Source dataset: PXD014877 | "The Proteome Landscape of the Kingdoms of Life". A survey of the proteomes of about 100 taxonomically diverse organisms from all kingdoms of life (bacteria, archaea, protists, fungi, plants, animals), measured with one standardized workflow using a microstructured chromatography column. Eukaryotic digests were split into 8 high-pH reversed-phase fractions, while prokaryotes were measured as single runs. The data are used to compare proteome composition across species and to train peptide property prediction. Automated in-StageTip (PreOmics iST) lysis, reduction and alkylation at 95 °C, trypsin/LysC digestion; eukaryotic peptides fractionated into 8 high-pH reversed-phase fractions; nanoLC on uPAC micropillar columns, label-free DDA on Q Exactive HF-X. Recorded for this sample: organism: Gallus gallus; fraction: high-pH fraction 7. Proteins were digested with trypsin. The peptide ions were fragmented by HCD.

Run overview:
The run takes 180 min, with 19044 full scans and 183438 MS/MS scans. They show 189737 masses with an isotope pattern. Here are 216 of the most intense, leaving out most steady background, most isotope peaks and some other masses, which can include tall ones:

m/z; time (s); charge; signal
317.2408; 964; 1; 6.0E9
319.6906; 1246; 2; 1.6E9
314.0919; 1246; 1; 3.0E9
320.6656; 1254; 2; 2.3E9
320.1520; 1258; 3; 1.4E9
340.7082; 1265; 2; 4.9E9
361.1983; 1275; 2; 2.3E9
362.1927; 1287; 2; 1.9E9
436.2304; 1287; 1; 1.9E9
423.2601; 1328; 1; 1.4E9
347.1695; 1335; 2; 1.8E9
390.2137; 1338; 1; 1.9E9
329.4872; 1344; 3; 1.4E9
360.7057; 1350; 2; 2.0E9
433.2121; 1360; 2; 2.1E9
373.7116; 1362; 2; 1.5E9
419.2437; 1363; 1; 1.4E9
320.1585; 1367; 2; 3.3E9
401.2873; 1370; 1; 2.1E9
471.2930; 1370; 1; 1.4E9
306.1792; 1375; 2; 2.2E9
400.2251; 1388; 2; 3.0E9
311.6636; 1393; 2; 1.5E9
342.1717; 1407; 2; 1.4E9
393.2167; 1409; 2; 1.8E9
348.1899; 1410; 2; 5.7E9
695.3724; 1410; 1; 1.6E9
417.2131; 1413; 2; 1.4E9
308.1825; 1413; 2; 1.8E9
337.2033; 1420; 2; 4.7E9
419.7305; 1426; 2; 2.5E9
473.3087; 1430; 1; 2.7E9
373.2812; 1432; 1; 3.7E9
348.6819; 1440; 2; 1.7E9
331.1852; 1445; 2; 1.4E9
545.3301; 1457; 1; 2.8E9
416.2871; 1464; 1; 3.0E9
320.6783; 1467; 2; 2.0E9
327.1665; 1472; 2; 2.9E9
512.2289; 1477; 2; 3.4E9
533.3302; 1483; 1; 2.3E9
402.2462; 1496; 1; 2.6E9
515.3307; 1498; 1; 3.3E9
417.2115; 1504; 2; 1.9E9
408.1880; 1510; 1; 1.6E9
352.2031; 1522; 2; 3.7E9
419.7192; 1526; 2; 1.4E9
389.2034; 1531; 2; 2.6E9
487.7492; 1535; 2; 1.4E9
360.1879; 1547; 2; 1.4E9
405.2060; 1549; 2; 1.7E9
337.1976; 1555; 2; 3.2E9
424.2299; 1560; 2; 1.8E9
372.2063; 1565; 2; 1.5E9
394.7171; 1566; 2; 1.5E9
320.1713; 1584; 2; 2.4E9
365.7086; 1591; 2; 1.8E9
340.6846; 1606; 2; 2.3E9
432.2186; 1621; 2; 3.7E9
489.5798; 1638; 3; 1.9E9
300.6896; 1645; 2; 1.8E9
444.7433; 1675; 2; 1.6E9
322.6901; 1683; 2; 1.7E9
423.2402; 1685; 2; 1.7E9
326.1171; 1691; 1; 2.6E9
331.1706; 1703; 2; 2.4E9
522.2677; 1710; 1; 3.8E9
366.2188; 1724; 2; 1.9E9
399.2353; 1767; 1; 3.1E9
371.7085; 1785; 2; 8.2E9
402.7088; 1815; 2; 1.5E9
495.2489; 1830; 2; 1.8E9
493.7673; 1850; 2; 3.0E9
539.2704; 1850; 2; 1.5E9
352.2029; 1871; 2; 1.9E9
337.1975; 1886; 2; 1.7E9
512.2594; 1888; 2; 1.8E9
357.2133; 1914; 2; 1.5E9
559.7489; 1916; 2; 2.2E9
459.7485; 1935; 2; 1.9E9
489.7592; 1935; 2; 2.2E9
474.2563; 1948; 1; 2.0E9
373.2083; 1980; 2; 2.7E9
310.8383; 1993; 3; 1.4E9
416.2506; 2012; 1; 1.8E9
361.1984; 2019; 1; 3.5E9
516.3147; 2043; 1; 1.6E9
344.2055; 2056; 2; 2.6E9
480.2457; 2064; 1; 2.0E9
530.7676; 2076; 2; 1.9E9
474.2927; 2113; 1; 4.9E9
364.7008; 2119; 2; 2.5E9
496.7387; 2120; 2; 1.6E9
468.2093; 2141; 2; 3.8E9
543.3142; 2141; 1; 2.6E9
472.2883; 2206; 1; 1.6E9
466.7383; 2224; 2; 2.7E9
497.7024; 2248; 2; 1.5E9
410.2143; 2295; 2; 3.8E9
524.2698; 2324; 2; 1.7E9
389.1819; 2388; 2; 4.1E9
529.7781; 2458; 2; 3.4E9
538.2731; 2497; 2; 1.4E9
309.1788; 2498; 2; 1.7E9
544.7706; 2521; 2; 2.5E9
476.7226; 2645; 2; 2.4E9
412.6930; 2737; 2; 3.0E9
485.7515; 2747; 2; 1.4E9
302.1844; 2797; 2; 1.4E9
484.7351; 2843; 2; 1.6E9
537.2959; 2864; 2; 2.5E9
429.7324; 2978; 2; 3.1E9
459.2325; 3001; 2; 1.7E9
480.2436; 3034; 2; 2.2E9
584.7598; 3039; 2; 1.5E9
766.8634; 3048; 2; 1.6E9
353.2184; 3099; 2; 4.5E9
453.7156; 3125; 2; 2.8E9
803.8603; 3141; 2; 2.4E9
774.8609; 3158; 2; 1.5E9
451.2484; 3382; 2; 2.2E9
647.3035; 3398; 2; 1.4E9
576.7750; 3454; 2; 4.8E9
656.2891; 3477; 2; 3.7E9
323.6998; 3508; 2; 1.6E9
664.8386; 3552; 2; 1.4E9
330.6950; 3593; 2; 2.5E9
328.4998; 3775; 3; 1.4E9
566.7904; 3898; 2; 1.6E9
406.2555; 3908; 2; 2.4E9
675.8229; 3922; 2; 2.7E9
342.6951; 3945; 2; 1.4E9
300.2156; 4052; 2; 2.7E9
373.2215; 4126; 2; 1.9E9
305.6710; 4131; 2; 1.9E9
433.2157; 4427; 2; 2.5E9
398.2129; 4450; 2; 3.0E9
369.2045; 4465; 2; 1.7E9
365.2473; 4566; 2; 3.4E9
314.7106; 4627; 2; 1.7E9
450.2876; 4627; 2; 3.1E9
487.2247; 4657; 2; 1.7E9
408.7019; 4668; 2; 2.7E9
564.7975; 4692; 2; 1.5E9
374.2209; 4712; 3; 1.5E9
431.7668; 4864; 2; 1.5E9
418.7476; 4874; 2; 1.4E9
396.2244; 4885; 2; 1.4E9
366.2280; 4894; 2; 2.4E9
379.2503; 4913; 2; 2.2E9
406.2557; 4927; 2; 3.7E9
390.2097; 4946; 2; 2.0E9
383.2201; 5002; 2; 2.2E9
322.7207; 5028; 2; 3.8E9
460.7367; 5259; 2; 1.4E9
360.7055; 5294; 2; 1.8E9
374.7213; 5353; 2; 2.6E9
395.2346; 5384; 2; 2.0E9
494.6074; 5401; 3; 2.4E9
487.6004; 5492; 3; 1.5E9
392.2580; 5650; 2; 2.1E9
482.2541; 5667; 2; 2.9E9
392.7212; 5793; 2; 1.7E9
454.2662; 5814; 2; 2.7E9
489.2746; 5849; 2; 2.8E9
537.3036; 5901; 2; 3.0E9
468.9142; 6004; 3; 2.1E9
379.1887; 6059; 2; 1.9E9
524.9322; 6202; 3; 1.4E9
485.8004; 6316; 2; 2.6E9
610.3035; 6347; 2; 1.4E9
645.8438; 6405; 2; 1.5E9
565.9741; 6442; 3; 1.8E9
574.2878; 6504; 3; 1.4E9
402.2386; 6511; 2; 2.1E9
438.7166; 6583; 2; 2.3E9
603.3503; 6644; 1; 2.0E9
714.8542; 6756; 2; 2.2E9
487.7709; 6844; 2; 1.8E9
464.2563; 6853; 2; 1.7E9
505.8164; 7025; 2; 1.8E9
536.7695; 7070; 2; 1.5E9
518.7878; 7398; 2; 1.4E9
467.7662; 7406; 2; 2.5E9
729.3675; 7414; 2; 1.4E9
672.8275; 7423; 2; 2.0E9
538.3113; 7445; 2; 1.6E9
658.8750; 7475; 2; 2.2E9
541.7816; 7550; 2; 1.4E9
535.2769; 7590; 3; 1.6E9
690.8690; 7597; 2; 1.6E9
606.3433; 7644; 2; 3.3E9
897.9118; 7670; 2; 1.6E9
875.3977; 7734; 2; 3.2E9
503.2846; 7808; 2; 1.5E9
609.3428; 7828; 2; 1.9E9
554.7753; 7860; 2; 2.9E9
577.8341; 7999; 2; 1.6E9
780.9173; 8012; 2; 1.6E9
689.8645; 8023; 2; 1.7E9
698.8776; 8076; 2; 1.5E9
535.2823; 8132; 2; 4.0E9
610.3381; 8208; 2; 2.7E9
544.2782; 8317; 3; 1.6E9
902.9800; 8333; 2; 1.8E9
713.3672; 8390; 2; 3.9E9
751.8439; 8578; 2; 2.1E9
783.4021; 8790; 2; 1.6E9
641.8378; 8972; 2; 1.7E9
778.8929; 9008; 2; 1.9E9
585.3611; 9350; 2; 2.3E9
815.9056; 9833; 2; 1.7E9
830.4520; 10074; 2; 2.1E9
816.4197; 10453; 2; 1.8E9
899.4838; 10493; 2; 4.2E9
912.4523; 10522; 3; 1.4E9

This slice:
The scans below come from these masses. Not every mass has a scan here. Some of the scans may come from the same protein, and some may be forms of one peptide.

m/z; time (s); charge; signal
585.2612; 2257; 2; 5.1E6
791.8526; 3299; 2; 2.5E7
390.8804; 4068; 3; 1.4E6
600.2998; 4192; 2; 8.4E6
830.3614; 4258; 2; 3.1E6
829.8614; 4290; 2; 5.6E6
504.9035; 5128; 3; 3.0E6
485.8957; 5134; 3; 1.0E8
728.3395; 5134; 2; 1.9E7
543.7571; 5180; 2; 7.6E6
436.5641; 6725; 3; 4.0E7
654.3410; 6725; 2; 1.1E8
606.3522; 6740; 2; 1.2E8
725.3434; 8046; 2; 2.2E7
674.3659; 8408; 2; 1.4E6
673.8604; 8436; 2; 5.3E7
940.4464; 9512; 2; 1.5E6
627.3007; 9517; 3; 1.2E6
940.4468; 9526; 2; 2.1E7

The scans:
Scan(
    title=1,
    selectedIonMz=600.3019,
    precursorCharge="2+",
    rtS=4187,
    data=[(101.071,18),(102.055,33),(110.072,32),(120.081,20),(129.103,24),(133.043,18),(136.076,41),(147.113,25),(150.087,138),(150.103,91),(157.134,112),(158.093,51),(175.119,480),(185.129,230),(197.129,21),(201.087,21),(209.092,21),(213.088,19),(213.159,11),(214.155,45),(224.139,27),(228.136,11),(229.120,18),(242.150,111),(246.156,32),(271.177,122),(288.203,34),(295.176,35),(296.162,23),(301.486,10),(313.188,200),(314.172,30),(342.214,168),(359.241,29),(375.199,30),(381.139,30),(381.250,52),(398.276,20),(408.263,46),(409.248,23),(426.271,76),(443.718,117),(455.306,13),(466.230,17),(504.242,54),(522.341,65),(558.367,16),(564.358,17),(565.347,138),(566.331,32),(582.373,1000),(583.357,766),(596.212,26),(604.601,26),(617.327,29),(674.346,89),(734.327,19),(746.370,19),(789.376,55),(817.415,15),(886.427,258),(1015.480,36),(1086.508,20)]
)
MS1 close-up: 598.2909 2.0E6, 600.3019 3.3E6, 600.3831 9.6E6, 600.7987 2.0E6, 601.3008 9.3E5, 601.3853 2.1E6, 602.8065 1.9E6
Peptide matches:
  LAEPDGLEEAR, 90%
Fragment annotation: y1 (175.119), y8 (886.427), b2 (185.129), y8^2+ (443.718), a2 (157.134), y6 (674.346), y7 (789.376), y4 (504.242), y1-17 (158.093), y9 (1015.480), immonium E (102.055), y2 (246.156), y3 (375.199), b3 (314.172), y5 (617.327), b3-18 (296.162), y10 (1086.508)

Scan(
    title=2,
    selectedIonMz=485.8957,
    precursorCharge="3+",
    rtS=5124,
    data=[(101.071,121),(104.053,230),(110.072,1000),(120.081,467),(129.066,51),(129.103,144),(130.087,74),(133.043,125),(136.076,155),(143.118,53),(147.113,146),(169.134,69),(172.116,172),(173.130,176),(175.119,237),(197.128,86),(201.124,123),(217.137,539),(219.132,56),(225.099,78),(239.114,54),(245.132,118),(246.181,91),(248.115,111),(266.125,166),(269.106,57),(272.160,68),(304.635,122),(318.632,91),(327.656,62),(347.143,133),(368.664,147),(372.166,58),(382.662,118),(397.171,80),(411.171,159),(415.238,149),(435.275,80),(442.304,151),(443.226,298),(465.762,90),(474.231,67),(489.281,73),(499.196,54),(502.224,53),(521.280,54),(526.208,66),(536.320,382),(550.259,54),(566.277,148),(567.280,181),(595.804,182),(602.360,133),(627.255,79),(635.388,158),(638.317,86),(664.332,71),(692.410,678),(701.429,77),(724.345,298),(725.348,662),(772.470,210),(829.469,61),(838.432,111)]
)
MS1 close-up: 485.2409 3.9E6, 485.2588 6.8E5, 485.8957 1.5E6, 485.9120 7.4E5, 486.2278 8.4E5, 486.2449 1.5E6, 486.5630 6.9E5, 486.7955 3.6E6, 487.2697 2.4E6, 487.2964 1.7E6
Peptide matches:
  FSHYFGDC[+57.0215]PVVK, 90%
Fragment annotation: immonium H (110.072), immonium F (120.081), y3^2+ (173.130), immonium Y (136.076), y4 (442.304), y1 (147.113), y1-18 (129.103), immonium C(cam) (133.043), y2 (246.181), y1-17 (130.087), b3 (372.166)

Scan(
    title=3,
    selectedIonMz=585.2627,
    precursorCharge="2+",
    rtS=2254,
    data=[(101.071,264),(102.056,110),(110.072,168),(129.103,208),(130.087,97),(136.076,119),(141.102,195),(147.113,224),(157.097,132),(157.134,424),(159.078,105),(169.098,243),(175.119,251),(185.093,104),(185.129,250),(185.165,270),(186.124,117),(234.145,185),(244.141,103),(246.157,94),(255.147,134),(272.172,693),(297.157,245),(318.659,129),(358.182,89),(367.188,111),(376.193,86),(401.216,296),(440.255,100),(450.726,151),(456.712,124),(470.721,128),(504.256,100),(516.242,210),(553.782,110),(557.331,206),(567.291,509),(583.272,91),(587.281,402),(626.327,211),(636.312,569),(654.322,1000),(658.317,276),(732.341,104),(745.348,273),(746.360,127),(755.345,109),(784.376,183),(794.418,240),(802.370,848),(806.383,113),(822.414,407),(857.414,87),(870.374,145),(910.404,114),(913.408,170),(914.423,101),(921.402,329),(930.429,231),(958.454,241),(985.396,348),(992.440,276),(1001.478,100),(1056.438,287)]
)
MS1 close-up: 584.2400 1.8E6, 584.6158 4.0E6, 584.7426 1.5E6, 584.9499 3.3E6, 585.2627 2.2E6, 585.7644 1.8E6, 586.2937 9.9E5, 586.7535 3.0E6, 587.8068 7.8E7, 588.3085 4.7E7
Peptide matches:
  IADDM[+15.9949]M[+15.9949]NLSK, 90%
Fragment annotation: a2 (157.134), y8 (985.396), y8-64 (921.402), y9 (1056.438), y9-64 (992.440), b2 (185.129), y1 (147.113), y1-18 (129.103), y2 (234.145), y7 (870.374), y6 (755.345), y1-17 (130.087)

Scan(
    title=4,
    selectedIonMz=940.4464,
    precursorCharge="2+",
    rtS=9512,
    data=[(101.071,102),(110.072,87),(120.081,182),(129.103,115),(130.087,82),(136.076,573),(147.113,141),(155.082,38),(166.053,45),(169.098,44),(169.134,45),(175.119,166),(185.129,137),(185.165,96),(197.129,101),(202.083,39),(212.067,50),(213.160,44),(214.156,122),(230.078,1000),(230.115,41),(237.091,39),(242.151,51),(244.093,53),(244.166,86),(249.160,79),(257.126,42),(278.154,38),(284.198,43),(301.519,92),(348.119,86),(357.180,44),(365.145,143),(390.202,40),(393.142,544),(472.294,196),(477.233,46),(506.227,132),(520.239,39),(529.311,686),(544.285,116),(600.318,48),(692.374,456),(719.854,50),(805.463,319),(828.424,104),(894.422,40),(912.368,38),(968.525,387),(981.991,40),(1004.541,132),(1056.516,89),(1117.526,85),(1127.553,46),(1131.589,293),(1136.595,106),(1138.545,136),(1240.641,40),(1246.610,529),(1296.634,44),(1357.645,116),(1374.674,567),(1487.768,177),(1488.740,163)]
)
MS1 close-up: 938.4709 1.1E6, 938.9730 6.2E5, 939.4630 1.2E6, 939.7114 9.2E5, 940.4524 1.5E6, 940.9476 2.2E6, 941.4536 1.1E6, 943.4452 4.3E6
Peptide matches:
  DNYLQDYYLYGPSLR, 99%
Fragment annotation: b2 (230.078), y5 (529.311), immonium Y (136.076), y11 (1374.674), b3 (393.142), y10 (1246.610), y6 (692.374), y8 (968.525), y7 (805.463), y9 (1131.589), y4 (472.294), y12 (1487.768), y1 (175.119), a3 (365.145), b4 (506.227), int. LQ-28 (214.156), y11-17 (1357.645), immonium Q (101.071), int. QD (244.093), int. LQ (242.151), b2-18 (212.067), int. LQD (357.180), int. YLQD (520.239), a2 (202.083), b7 (912.368), int. GP (155.082)

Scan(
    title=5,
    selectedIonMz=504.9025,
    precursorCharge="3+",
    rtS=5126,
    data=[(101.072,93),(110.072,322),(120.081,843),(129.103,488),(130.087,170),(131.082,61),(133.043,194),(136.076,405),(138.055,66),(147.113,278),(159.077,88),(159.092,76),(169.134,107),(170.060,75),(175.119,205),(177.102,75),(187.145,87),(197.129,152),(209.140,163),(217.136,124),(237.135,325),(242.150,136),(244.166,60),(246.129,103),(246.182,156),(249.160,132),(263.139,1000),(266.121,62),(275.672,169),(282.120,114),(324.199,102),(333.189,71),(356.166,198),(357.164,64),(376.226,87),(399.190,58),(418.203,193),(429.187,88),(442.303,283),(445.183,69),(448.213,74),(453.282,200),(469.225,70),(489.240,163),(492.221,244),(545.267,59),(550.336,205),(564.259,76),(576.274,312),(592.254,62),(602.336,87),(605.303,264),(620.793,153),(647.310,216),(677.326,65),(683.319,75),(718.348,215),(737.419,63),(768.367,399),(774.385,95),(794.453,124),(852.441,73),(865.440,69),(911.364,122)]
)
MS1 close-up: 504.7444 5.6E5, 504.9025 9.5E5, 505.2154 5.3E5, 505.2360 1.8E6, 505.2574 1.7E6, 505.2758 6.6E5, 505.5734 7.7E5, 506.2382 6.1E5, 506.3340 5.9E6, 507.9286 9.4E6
Relative to scan 2, this peptide measures about 57.02 Da heavier. Recurring here: scan 2's y1, y2 and y4. Moved by the same mass: scan 2's b3 to 429.187.
Peptide matches:
  FSH[+57.0215]YFGDC[+57.0215]PVVK, 70%
  [+57.0215]-FSHYFGDC[+57.0215]PVVK, 5%
Localization is not certain.
Fragment annotation for the first candidate: immonium F (120.081), y1-18 (129.103), immonium Y (136.076), immonium H (110.072), y4 (442.303), y1 (147.113), immonium C(cam) (133.043), y1-17 (130.087), y2 (246.182), b7 (911.364), y7 (774.385), b3 (429.187), y5 (602.336), a4 (564.259), y11^2+ (683.319), int. SH[+57.0215]Y (445.183), b4 (592.254)

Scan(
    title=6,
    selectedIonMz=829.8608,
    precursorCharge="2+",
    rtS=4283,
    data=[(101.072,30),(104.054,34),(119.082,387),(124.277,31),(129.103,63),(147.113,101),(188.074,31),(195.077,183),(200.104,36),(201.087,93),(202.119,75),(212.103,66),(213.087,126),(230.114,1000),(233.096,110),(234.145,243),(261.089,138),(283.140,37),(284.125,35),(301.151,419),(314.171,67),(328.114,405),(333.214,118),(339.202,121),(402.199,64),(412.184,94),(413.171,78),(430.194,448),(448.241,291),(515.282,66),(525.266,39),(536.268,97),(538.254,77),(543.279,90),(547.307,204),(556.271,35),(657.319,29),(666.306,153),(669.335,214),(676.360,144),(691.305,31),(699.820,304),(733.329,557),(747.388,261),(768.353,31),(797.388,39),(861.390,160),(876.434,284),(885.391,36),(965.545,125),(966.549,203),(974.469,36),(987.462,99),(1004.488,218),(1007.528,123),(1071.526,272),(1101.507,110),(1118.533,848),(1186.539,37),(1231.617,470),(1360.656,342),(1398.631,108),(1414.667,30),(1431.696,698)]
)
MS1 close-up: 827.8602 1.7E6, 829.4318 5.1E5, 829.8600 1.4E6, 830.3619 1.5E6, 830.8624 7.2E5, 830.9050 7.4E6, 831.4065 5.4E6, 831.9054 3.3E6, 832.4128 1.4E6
Peptide matches:
  MEPDDPIQPM[+15.9949]EQGR, 90%
Fragment annotation: y6 (733.329), y12^2+ (699.820), y9 (1071.526), y6-64 (669.335), y7 (861.390), b2 (261.089), y9-64 (1007.528), a2 (233.096), y12 (1398.631), y9^2+ (536.268), y7-64 (797.388), y10 (1186.539), y8 (974.469), immonium M (104.054), y12-17^2+ (691.305), immonium Q (101.072)

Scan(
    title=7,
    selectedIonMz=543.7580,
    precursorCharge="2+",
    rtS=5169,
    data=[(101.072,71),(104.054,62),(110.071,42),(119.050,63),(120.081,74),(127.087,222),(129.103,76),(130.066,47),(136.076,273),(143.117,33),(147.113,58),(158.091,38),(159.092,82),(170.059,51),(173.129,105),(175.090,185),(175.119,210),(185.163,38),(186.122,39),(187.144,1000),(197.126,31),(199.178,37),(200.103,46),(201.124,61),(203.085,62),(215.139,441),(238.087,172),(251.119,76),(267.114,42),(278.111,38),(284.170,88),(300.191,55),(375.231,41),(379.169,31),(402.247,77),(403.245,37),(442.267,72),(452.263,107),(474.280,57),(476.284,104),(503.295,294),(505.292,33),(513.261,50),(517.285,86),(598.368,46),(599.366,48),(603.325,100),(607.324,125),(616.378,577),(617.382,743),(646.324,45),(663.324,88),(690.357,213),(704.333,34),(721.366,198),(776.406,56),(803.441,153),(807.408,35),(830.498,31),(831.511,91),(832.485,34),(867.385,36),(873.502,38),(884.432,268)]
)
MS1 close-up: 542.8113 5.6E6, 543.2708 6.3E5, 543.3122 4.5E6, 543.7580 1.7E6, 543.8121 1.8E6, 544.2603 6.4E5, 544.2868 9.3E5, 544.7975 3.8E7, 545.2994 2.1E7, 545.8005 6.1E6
Peptide matches:
  AMYNMTSLR, 99%
Fragment annotation: immonium Y (136.076), y7 (884.432), y1 (175.119), y6 (721.366), a2 (175.090), y5 (607.324), y4 (476.284), immonium M (104.054), b2 (203.085), y3 (375.231), y1-17 (158.091), y6-17 (704.333)

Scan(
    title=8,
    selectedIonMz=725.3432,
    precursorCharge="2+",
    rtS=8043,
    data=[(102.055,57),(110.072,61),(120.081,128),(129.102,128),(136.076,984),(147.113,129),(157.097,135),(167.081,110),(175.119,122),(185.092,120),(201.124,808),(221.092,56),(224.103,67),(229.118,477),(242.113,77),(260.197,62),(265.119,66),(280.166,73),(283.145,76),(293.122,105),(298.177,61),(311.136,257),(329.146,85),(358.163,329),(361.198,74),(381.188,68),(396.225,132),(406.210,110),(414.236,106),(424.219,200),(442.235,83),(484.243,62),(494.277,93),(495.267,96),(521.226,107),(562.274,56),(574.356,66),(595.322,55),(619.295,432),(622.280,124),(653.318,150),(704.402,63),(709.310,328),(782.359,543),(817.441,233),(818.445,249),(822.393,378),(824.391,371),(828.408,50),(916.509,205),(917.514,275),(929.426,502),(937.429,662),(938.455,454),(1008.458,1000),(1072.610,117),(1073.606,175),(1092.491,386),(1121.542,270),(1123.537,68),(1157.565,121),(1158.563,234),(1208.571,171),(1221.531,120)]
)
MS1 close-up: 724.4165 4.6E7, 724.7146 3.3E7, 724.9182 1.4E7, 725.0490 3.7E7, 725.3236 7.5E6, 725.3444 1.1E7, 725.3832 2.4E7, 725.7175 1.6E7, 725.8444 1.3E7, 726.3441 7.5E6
Peptide matches:
  SGPSLADLSTC[+57.0215]WR, 99%
Fragment annotation: y8 (1008.458), y7 (937.429), y6 (822.393), y5 (709.310), y9 (1121.542), b4-18 (311.136), b5-18 (424.219), y10 (1208.571), y11^2+ (653.318), y4 (622.280), y1 (175.119), y3 (521.226), a5 (414.236), b4 (329.146), b5 (442.235), b3 (242.113), y2 (361.198), int. PSL-18 (280.166), b3-18 (224.103), int. PSLAD (484.243), int. PSL (298.177), b9 (828.408)
Another precursor seems to contribute: DLEYFYGSNWR (2+, m/z 725.32): b2 (229.118), b3 (358.163), y4 (562.274), y5 (619.295), y6 (782.359), y7 (929.426), y8 (1092.491), y9 (1221.531)

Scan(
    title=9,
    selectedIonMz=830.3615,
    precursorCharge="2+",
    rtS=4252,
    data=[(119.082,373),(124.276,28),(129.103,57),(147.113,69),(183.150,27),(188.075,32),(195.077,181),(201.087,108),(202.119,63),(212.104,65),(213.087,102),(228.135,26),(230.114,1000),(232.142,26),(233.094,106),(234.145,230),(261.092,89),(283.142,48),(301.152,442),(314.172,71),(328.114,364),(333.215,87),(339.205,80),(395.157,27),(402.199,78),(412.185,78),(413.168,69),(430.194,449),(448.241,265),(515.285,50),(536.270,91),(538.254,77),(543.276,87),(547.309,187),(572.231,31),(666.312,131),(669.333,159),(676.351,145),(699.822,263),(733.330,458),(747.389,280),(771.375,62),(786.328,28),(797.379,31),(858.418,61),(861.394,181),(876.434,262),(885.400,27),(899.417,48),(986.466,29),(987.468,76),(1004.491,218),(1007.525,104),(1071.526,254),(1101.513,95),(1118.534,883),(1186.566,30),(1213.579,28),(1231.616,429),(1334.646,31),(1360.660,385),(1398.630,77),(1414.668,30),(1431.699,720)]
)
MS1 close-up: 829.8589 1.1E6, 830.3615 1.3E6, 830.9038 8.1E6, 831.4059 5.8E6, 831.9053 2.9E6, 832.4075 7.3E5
Peptide matches:
  MEPDDPIQPM[+15.9949]EQGR isolated at M+1, 65%
Fragment annotation: y6 (733.330), y12^2+ (699.822), y9 (1071.526), y7 (861.394), y6-64 (669.333), a2 (233.094), y9^2+ (536.270), b2 (261.092), y12 (1398.630), y12-64 (1334.646), y10 (1186.566), y2 (232.142)

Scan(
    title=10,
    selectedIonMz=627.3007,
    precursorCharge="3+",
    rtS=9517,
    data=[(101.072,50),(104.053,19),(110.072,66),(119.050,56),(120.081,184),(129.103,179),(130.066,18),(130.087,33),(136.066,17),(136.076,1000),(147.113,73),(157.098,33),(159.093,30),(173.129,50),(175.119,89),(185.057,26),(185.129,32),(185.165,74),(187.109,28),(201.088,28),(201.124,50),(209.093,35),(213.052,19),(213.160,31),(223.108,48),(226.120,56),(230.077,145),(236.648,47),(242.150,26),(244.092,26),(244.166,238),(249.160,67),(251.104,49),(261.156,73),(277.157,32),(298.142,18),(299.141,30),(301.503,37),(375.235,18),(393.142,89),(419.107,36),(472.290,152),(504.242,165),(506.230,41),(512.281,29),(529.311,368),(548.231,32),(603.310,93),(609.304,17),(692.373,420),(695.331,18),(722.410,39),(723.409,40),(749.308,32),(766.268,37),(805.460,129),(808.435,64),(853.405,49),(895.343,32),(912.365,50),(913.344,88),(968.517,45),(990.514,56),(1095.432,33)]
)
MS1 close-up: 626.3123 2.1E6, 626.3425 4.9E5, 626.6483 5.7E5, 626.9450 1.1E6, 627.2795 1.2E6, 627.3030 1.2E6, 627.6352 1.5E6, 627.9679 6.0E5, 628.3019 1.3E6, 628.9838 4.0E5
Same neutral mass as scan 4, at another charge and at about the same time. Recurring here: that scan's b3, b4, y1, y4, y5, y6, y7 and y8.
Peptide matches:
  DNYLQDYYLYGPSLR, 99%
Fragment annotation: immonium Y (136.076), y6 (692.373), y5 (529.311), y4 (472.290), b2 (230.077), y7 (805.460), b3 (393.142), y1 (175.119), int. YL-28 (249.160), immonium Q (101.072), int. SL-28 (173.129), int. SL (201.124), y4^2+ (236.648), y8 (968.517), b4 (506.230), b7-17 (895.343), b6 (749.308), int. YL (277.157), y5-17 (512.281), int. LQ (242.150), int. QD (244.092), b2-17 (213.052), y3 (375.235)

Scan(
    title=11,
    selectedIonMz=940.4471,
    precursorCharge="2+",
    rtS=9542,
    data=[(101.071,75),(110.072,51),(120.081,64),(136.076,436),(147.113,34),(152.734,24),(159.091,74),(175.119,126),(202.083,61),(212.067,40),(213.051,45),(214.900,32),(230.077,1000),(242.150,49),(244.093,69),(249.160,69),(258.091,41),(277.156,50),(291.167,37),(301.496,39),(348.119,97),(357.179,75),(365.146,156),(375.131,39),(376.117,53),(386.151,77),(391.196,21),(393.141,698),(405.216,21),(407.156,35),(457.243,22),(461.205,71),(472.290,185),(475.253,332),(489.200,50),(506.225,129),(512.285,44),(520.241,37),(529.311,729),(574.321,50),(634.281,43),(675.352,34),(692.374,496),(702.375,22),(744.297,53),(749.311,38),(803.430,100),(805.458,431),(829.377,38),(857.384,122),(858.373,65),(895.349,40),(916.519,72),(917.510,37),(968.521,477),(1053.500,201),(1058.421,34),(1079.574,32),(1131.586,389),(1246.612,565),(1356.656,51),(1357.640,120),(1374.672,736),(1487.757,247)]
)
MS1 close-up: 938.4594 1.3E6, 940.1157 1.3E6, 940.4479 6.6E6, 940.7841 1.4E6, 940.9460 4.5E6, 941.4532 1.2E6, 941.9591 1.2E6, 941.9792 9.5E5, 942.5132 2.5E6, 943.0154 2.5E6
The same neutral mass as scan 10, in a different charge state and at about the same time. Recurring here: that scan's b4, b6, y1, y4, y5, y6, y7 and y8.
Peptide matches:
  DNYLQDYYLYGPSLR, 99%
Fragment annotation: b2 (230.077), y11 (1374.672), y5 (529.311), b3 (393.141), y10 (1246.612), y6 (692.374), y8 (968.521), immonium Y (136.076), y7 (805.458), y9 (1131.586), y12 (1487.757), y4 (472.290), a3 (365.146), b4 (506.225), y1 (175.119), y11-17 (1357.640), immonium Q (101.071), int. LQD (357.179), int. QD (244.093), int. YL-28 (249.160), a2 (202.083), b3-17 (376.117), y11-18 (1356.656), b4-17 (489.200), int. YL (277.156), int. LQ (242.150), b2-17 (213.051), y5-17 (512.285), b5 (634.281), b2-18 (212.067), b7-17 (895.349), b3-18 (375.131), b6 (749.311), int. YLQD (520.241), int. QDY (407.156), y6-17 (675.352), b8-17 (1058.421), int. NYL (391.196), int. YLQ (405.216)

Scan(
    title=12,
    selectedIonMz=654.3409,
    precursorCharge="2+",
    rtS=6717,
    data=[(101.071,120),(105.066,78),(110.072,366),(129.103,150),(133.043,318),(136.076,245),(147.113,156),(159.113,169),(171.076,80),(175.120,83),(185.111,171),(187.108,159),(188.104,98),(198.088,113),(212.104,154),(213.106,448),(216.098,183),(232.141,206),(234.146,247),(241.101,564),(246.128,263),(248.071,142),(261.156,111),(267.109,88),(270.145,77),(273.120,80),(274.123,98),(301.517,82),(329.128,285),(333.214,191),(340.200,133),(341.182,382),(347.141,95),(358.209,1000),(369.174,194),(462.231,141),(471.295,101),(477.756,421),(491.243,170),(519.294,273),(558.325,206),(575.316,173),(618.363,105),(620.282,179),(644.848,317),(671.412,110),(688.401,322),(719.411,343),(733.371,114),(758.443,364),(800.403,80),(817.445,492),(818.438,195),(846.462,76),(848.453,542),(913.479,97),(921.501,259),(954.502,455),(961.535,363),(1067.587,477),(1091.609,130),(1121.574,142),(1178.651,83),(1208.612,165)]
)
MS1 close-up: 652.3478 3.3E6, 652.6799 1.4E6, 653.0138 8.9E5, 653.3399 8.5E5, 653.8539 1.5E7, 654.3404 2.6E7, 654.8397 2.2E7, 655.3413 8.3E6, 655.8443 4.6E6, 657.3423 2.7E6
Peptide matches:
  VSC[+57.0215]LETVWVSK, 90%
Fragment annotation: y7 (848.453), y8 (961.535), y6 (719.411), immonium C(cam) (133.043), b3-18 (329.128), y4 (519.294), y2 (234.146), y3 (333.214), a2 (159.113), y10 (1208.612), b2 (187.108), y1 (147.113), y1-18 (129.103), y9 (1121.574), y5 (618.363), b3 (347.141)

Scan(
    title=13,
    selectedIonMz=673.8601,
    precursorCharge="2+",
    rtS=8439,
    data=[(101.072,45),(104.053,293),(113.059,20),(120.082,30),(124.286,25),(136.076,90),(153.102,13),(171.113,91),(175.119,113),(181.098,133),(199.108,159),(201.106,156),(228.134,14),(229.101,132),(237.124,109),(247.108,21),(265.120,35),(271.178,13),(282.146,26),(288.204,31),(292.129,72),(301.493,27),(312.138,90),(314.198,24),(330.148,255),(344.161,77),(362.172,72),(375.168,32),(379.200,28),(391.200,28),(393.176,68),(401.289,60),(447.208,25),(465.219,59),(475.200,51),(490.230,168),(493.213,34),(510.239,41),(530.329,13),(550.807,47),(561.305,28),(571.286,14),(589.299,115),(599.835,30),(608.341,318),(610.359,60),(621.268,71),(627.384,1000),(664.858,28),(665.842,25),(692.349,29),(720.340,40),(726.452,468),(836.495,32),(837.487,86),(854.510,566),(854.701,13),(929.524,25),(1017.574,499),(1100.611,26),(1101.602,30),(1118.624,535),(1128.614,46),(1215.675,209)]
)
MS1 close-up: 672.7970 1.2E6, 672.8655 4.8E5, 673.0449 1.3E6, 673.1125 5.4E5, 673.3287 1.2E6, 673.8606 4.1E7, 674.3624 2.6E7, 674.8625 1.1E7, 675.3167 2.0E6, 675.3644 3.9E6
Peptide matches:
  MPTYQVPEILR, 99%
Fragment annotation: y5 (627.384), y7 (854.510), y9 (1118.624), y8 (1017.574), y6 (726.452), y10^2+ (608.341), immonium M (104.053), b3 (330.148), y10 (1215.675), int. PTYQ (490.230), int. PT (199.108), a2 (201.106), int. PT-18 (181.098), b2 (229.101), int. PTYQV (589.299), y1 (175.119), int. TY-28 (237.124), int. PT-28 (171.113), immonium Y (136.076), b3-18 (312.138), y7-17 (837.487), int. PTY-18 (344.161), int. YQ (292.129), int. PTY (362.172), b5 (621.268), int. TYQ (393.176), y5-17 (610.359), y3 (401.289), a4 (465.219), b4-18 (475.200), y9-18^2+ (550.807), immonium Q (101.072), b6 (720.340), int. TY (265.120), b4 (493.213), y7-18 (836.495), int. TYQ-18 (375.168), y2 (288.204), y9-17 (1101.602), a6 (692.349), precursor-18^2+ (664.858), int. YQV (391.200), y9-18 (1100.611), y5^2+ (314.198), int. TY-18 (247.108), int. QV (228.134), y4 (530.329), y2-17 (271.178)

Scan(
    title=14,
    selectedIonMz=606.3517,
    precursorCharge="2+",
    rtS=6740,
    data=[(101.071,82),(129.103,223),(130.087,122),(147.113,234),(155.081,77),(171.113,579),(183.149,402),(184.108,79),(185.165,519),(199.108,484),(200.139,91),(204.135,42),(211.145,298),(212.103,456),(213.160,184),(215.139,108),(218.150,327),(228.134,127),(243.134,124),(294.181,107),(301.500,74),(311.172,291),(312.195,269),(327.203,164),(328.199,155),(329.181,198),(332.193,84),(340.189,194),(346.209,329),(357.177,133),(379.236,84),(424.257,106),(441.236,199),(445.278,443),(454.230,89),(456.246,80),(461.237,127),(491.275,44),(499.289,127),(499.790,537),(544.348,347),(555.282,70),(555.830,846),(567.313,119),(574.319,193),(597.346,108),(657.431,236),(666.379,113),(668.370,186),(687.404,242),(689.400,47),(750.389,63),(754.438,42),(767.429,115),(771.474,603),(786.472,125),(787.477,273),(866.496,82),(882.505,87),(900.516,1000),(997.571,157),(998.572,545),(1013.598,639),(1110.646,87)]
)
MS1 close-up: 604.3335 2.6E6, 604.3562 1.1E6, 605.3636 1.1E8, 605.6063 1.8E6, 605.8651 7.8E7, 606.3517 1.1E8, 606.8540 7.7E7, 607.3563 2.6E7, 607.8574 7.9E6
Peptide matches:
  TPLENLVVQAK, 99%
Fragment annotation: y8 (900.516), y10^2+ (555.830), y9 (1013.598), y7 (771.474), a2 (171.113), b2 (199.108), y4 (445.278), int. PL-28 (183.149), y5 (544.348), y3 (346.209), y2 (218.150), int. PL (211.145), b3 (312.195), y6 (657.431), y1 (147.113), y1-18 (129.103), b4 (441.236), y3-17 (329.181), int. PLE (340.189), b6 (668.370), int. NLV (327.203), y3-18 (328.199), int. LEN (357.177), int. NL (228.134), int. LE (243.134), y1-17 (130.087), int. PLENL (567.313), b7 (767.429), int. PLENLV (666.379), precursor-18^2+ (597.346), int. LE-28 (215.139), b3-18 (294.181), y2-18 (200.139), int. PLEN (454.230), y10 (1110.646), y8-18 (882.505), b8 (866.496), immonium Q (101.071), int. ENLV (456.246), b5 (555.282)
Another precursor seems to contribute: IVPNVLLEQGK (2+, m/z 605.36): y2 (204.135), b2 (213.160), y3 (332.193), b4 (424.257), y4 (461.237), y5 (574.319), y6 (687.404), y7 (786.472), y9 (997.571)

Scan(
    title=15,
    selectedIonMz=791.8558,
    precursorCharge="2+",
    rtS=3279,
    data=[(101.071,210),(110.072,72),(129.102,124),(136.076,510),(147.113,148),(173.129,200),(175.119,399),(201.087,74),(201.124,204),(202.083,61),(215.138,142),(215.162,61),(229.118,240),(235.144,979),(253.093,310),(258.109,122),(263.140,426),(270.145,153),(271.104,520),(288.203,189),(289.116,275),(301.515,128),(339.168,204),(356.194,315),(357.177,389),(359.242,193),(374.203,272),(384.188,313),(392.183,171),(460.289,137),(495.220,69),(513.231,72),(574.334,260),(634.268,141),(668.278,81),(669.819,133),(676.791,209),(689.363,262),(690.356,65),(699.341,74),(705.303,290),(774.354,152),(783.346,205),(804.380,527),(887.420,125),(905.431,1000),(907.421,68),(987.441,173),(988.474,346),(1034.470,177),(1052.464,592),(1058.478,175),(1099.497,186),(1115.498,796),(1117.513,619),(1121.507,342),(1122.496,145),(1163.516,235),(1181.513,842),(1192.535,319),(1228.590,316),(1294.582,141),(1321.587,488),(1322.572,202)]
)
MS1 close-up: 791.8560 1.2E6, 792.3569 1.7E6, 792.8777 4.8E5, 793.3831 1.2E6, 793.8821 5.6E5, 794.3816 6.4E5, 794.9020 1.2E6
Peptide matches:
  GGSSIEM[+15.9949]TDDNTAIR, 99%
Fragment annotation: y8 (905.431), y10 (1181.513), y10-64 (1117.513), y9 (1052.464), y7 (804.380), b4-18 (271.104), y1 (175.119), y9-64 (988.474), b5-18 (384.188), b4 (289.116), y6 (689.363), y5 (574.334), y10-18 (1163.516), precursor-17^2+ (783.346), y3 (359.242), y2 (288.203), y9-18 (1034.470), y11 (1294.582), y4 (460.289), y8-18 (887.420), b6-18 (513.231), b3 (202.083)

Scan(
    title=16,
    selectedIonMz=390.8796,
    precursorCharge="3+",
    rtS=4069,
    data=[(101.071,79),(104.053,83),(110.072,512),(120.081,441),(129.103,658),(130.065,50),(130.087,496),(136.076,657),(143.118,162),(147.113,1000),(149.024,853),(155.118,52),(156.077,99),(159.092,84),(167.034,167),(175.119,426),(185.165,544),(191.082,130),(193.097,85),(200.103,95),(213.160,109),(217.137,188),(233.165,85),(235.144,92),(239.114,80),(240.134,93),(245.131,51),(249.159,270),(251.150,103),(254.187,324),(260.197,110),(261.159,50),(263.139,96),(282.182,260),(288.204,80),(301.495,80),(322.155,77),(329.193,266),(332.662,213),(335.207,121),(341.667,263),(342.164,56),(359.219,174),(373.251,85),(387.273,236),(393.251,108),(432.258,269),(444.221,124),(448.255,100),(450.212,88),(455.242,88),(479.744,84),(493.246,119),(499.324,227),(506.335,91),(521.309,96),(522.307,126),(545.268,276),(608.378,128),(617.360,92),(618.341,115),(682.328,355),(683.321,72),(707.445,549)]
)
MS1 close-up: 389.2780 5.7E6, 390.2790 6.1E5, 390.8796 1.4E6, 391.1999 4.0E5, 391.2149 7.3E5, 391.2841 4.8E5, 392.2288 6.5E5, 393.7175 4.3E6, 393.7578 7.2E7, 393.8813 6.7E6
Peptide matches:
  LVYIHTN[+0.9840]GPR, 99%
Fragment annotation: immonium Y (136.076), a2 (185.165), immonium H (110.072), y1 (175.119), y6 (682.328), y5 (545.268), y3 (329.193), y6^2+ (341.667), y6-18^2+ (332.662), y4 (444.221), b2 (213.160), y8^2+ (479.744)

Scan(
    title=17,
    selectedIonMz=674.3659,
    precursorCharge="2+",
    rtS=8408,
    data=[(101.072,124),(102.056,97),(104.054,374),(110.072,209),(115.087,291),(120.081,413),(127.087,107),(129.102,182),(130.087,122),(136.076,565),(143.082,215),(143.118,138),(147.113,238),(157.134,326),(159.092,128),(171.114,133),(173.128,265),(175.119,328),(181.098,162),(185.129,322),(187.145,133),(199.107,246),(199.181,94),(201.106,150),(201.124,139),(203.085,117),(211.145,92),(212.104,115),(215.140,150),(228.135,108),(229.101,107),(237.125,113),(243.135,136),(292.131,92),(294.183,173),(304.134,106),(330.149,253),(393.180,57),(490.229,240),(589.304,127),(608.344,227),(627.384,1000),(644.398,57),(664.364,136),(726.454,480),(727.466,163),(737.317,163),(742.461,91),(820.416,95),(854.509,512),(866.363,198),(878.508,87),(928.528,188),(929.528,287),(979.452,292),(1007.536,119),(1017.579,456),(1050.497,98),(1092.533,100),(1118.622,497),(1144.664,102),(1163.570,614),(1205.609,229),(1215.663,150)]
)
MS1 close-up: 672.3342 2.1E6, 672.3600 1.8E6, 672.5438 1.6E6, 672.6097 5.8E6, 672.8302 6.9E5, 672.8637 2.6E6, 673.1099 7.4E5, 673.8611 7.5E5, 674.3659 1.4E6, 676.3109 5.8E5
Peptide matches:
  MPTYQVPEILR isolated at M+1, 90%
Fragment annotation: y5 (627.384), immonium Y (136.076), y7 (854.509), y9 (1118.622), y6 (726.454), y8 (1017.579), immonium M (104.054), y1 (175.119), b3 (330.149), int. PTYQ (490.229), y10^2+ (608.344), a2 (201.106), int. PTYQV (589.304), immonium Q (101.072), b2 (229.101), immonium E (102.056), int. TYQ (393.180)

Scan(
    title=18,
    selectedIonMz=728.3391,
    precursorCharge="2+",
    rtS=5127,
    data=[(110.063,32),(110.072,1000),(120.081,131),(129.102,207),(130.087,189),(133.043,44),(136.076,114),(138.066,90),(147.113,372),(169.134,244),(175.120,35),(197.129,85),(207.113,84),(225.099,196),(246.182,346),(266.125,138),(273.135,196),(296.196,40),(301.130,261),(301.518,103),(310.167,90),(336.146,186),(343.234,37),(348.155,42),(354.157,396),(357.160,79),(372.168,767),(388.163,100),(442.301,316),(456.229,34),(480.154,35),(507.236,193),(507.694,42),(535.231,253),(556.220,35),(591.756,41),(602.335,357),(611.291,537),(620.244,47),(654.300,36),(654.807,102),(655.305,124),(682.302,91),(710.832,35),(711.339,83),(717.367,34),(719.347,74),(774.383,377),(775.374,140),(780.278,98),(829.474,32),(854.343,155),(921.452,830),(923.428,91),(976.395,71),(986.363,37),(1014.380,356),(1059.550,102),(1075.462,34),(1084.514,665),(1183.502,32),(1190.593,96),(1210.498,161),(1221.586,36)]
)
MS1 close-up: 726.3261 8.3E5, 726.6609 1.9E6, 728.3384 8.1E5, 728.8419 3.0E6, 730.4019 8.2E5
Same neutral mass as scan 2, at another charge and at about the same time. Recurring here: that scan's b3, y1, y2 and y4.
Peptide matches:
  FSHYFGDC[+57.0215]PVVK, 99%
Fragment annotation: immonium H (110.072), y8 (921.452), b3 (372.168), y9 (1084.514), y10^2+ (611.291), b3-18 (354.157), y7 (774.383), y1 (147.113), y5 (602.335), b8 (1014.380), y2 (246.182), y4 (442.301), int. HY (301.130), b4 (535.231), int. PV-28 (169.134), y1-18 (129.102), int. HY-28 (273.135), int. SH (225.099), a4 (507.236), y1-17 (130.087), b10 (1210.498), b7 (854.343), immonium F (120.081), y11^2+ isotope (655.305), immonium Y (136.076), y11^2+ (654.807), int. SHY (388.163), b5 (682.302), int. PV (197.129), a2 (207.113), int. C[+57.0215]PV (357.160), immonium C(cam) (133.043), b8^2+ (507.694), int. PVV (296.196), y10 (1221.586), b9^2+ (556.220), int. FGDC[+57.0215] (480.154), y6 (717.367), int. C[+57.0215]PVV (456.229)

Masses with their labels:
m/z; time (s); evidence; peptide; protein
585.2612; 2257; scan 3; IADDM[+15.9949]M[+15.9949]NLSK; DHX30
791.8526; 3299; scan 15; GGSSIEM[+15.9949]TDDNTAIR; DHX30
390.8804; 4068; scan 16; LVYIHTN[+0.9840]GPR; DHX30
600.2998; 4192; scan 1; LAEPDGLEEAR; a variant or close relative of DHX30
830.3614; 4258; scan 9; MEPDDPIQPM[+15.9949]EQGR isolated at M+1 (uncertain); DHX30, if the peptide is right
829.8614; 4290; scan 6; MEPDDPIQPM[+15.9949]EQGR; DHX30
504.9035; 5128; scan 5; FSH[+57.0215]YFGDC[+57.0215]PVVK (uncertain); a variant or close relative of DHX30, if the peptide is right
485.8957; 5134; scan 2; FSHYFGDC[+57.0215]PVVK; a variant or close relative of DHX30
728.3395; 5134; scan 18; FSHYFGDC[+57.0215]PVVK; a variant or close relative of DHX30
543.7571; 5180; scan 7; AMYNMTSLR; DHX30
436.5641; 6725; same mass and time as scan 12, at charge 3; VSC[+57.0215]LETVWVSK; DHX30
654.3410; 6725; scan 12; VSC[+57.0215]LETVWVSK; DHX30
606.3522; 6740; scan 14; TPLENLVVQAK; DHX30
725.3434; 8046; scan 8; SGPSLADLSTC[+57.0215]WR; DHX30
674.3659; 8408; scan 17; MPTYQVPEILR isolated at M+1; DHX30
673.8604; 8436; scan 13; MPTYQVPEILR; DHX30
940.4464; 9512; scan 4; DNYLQDYYLYGPSLR; DHX30
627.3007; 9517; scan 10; DNYLQDYYLYGPSLR; DHX30
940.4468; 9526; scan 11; DNYLQDYYLYGPSLR; DHX30

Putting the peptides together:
- Scans 1, 2, 3, 4, 6, 7, 8, 10, 11, 12, 13, 14, 15, 16, 17 and 18: 12 peptides of ATP-dependent RNA helicase DHX30 (DHX30, Q5ZI74) or of its close relatives. Scans 5 and 9 may belong here too.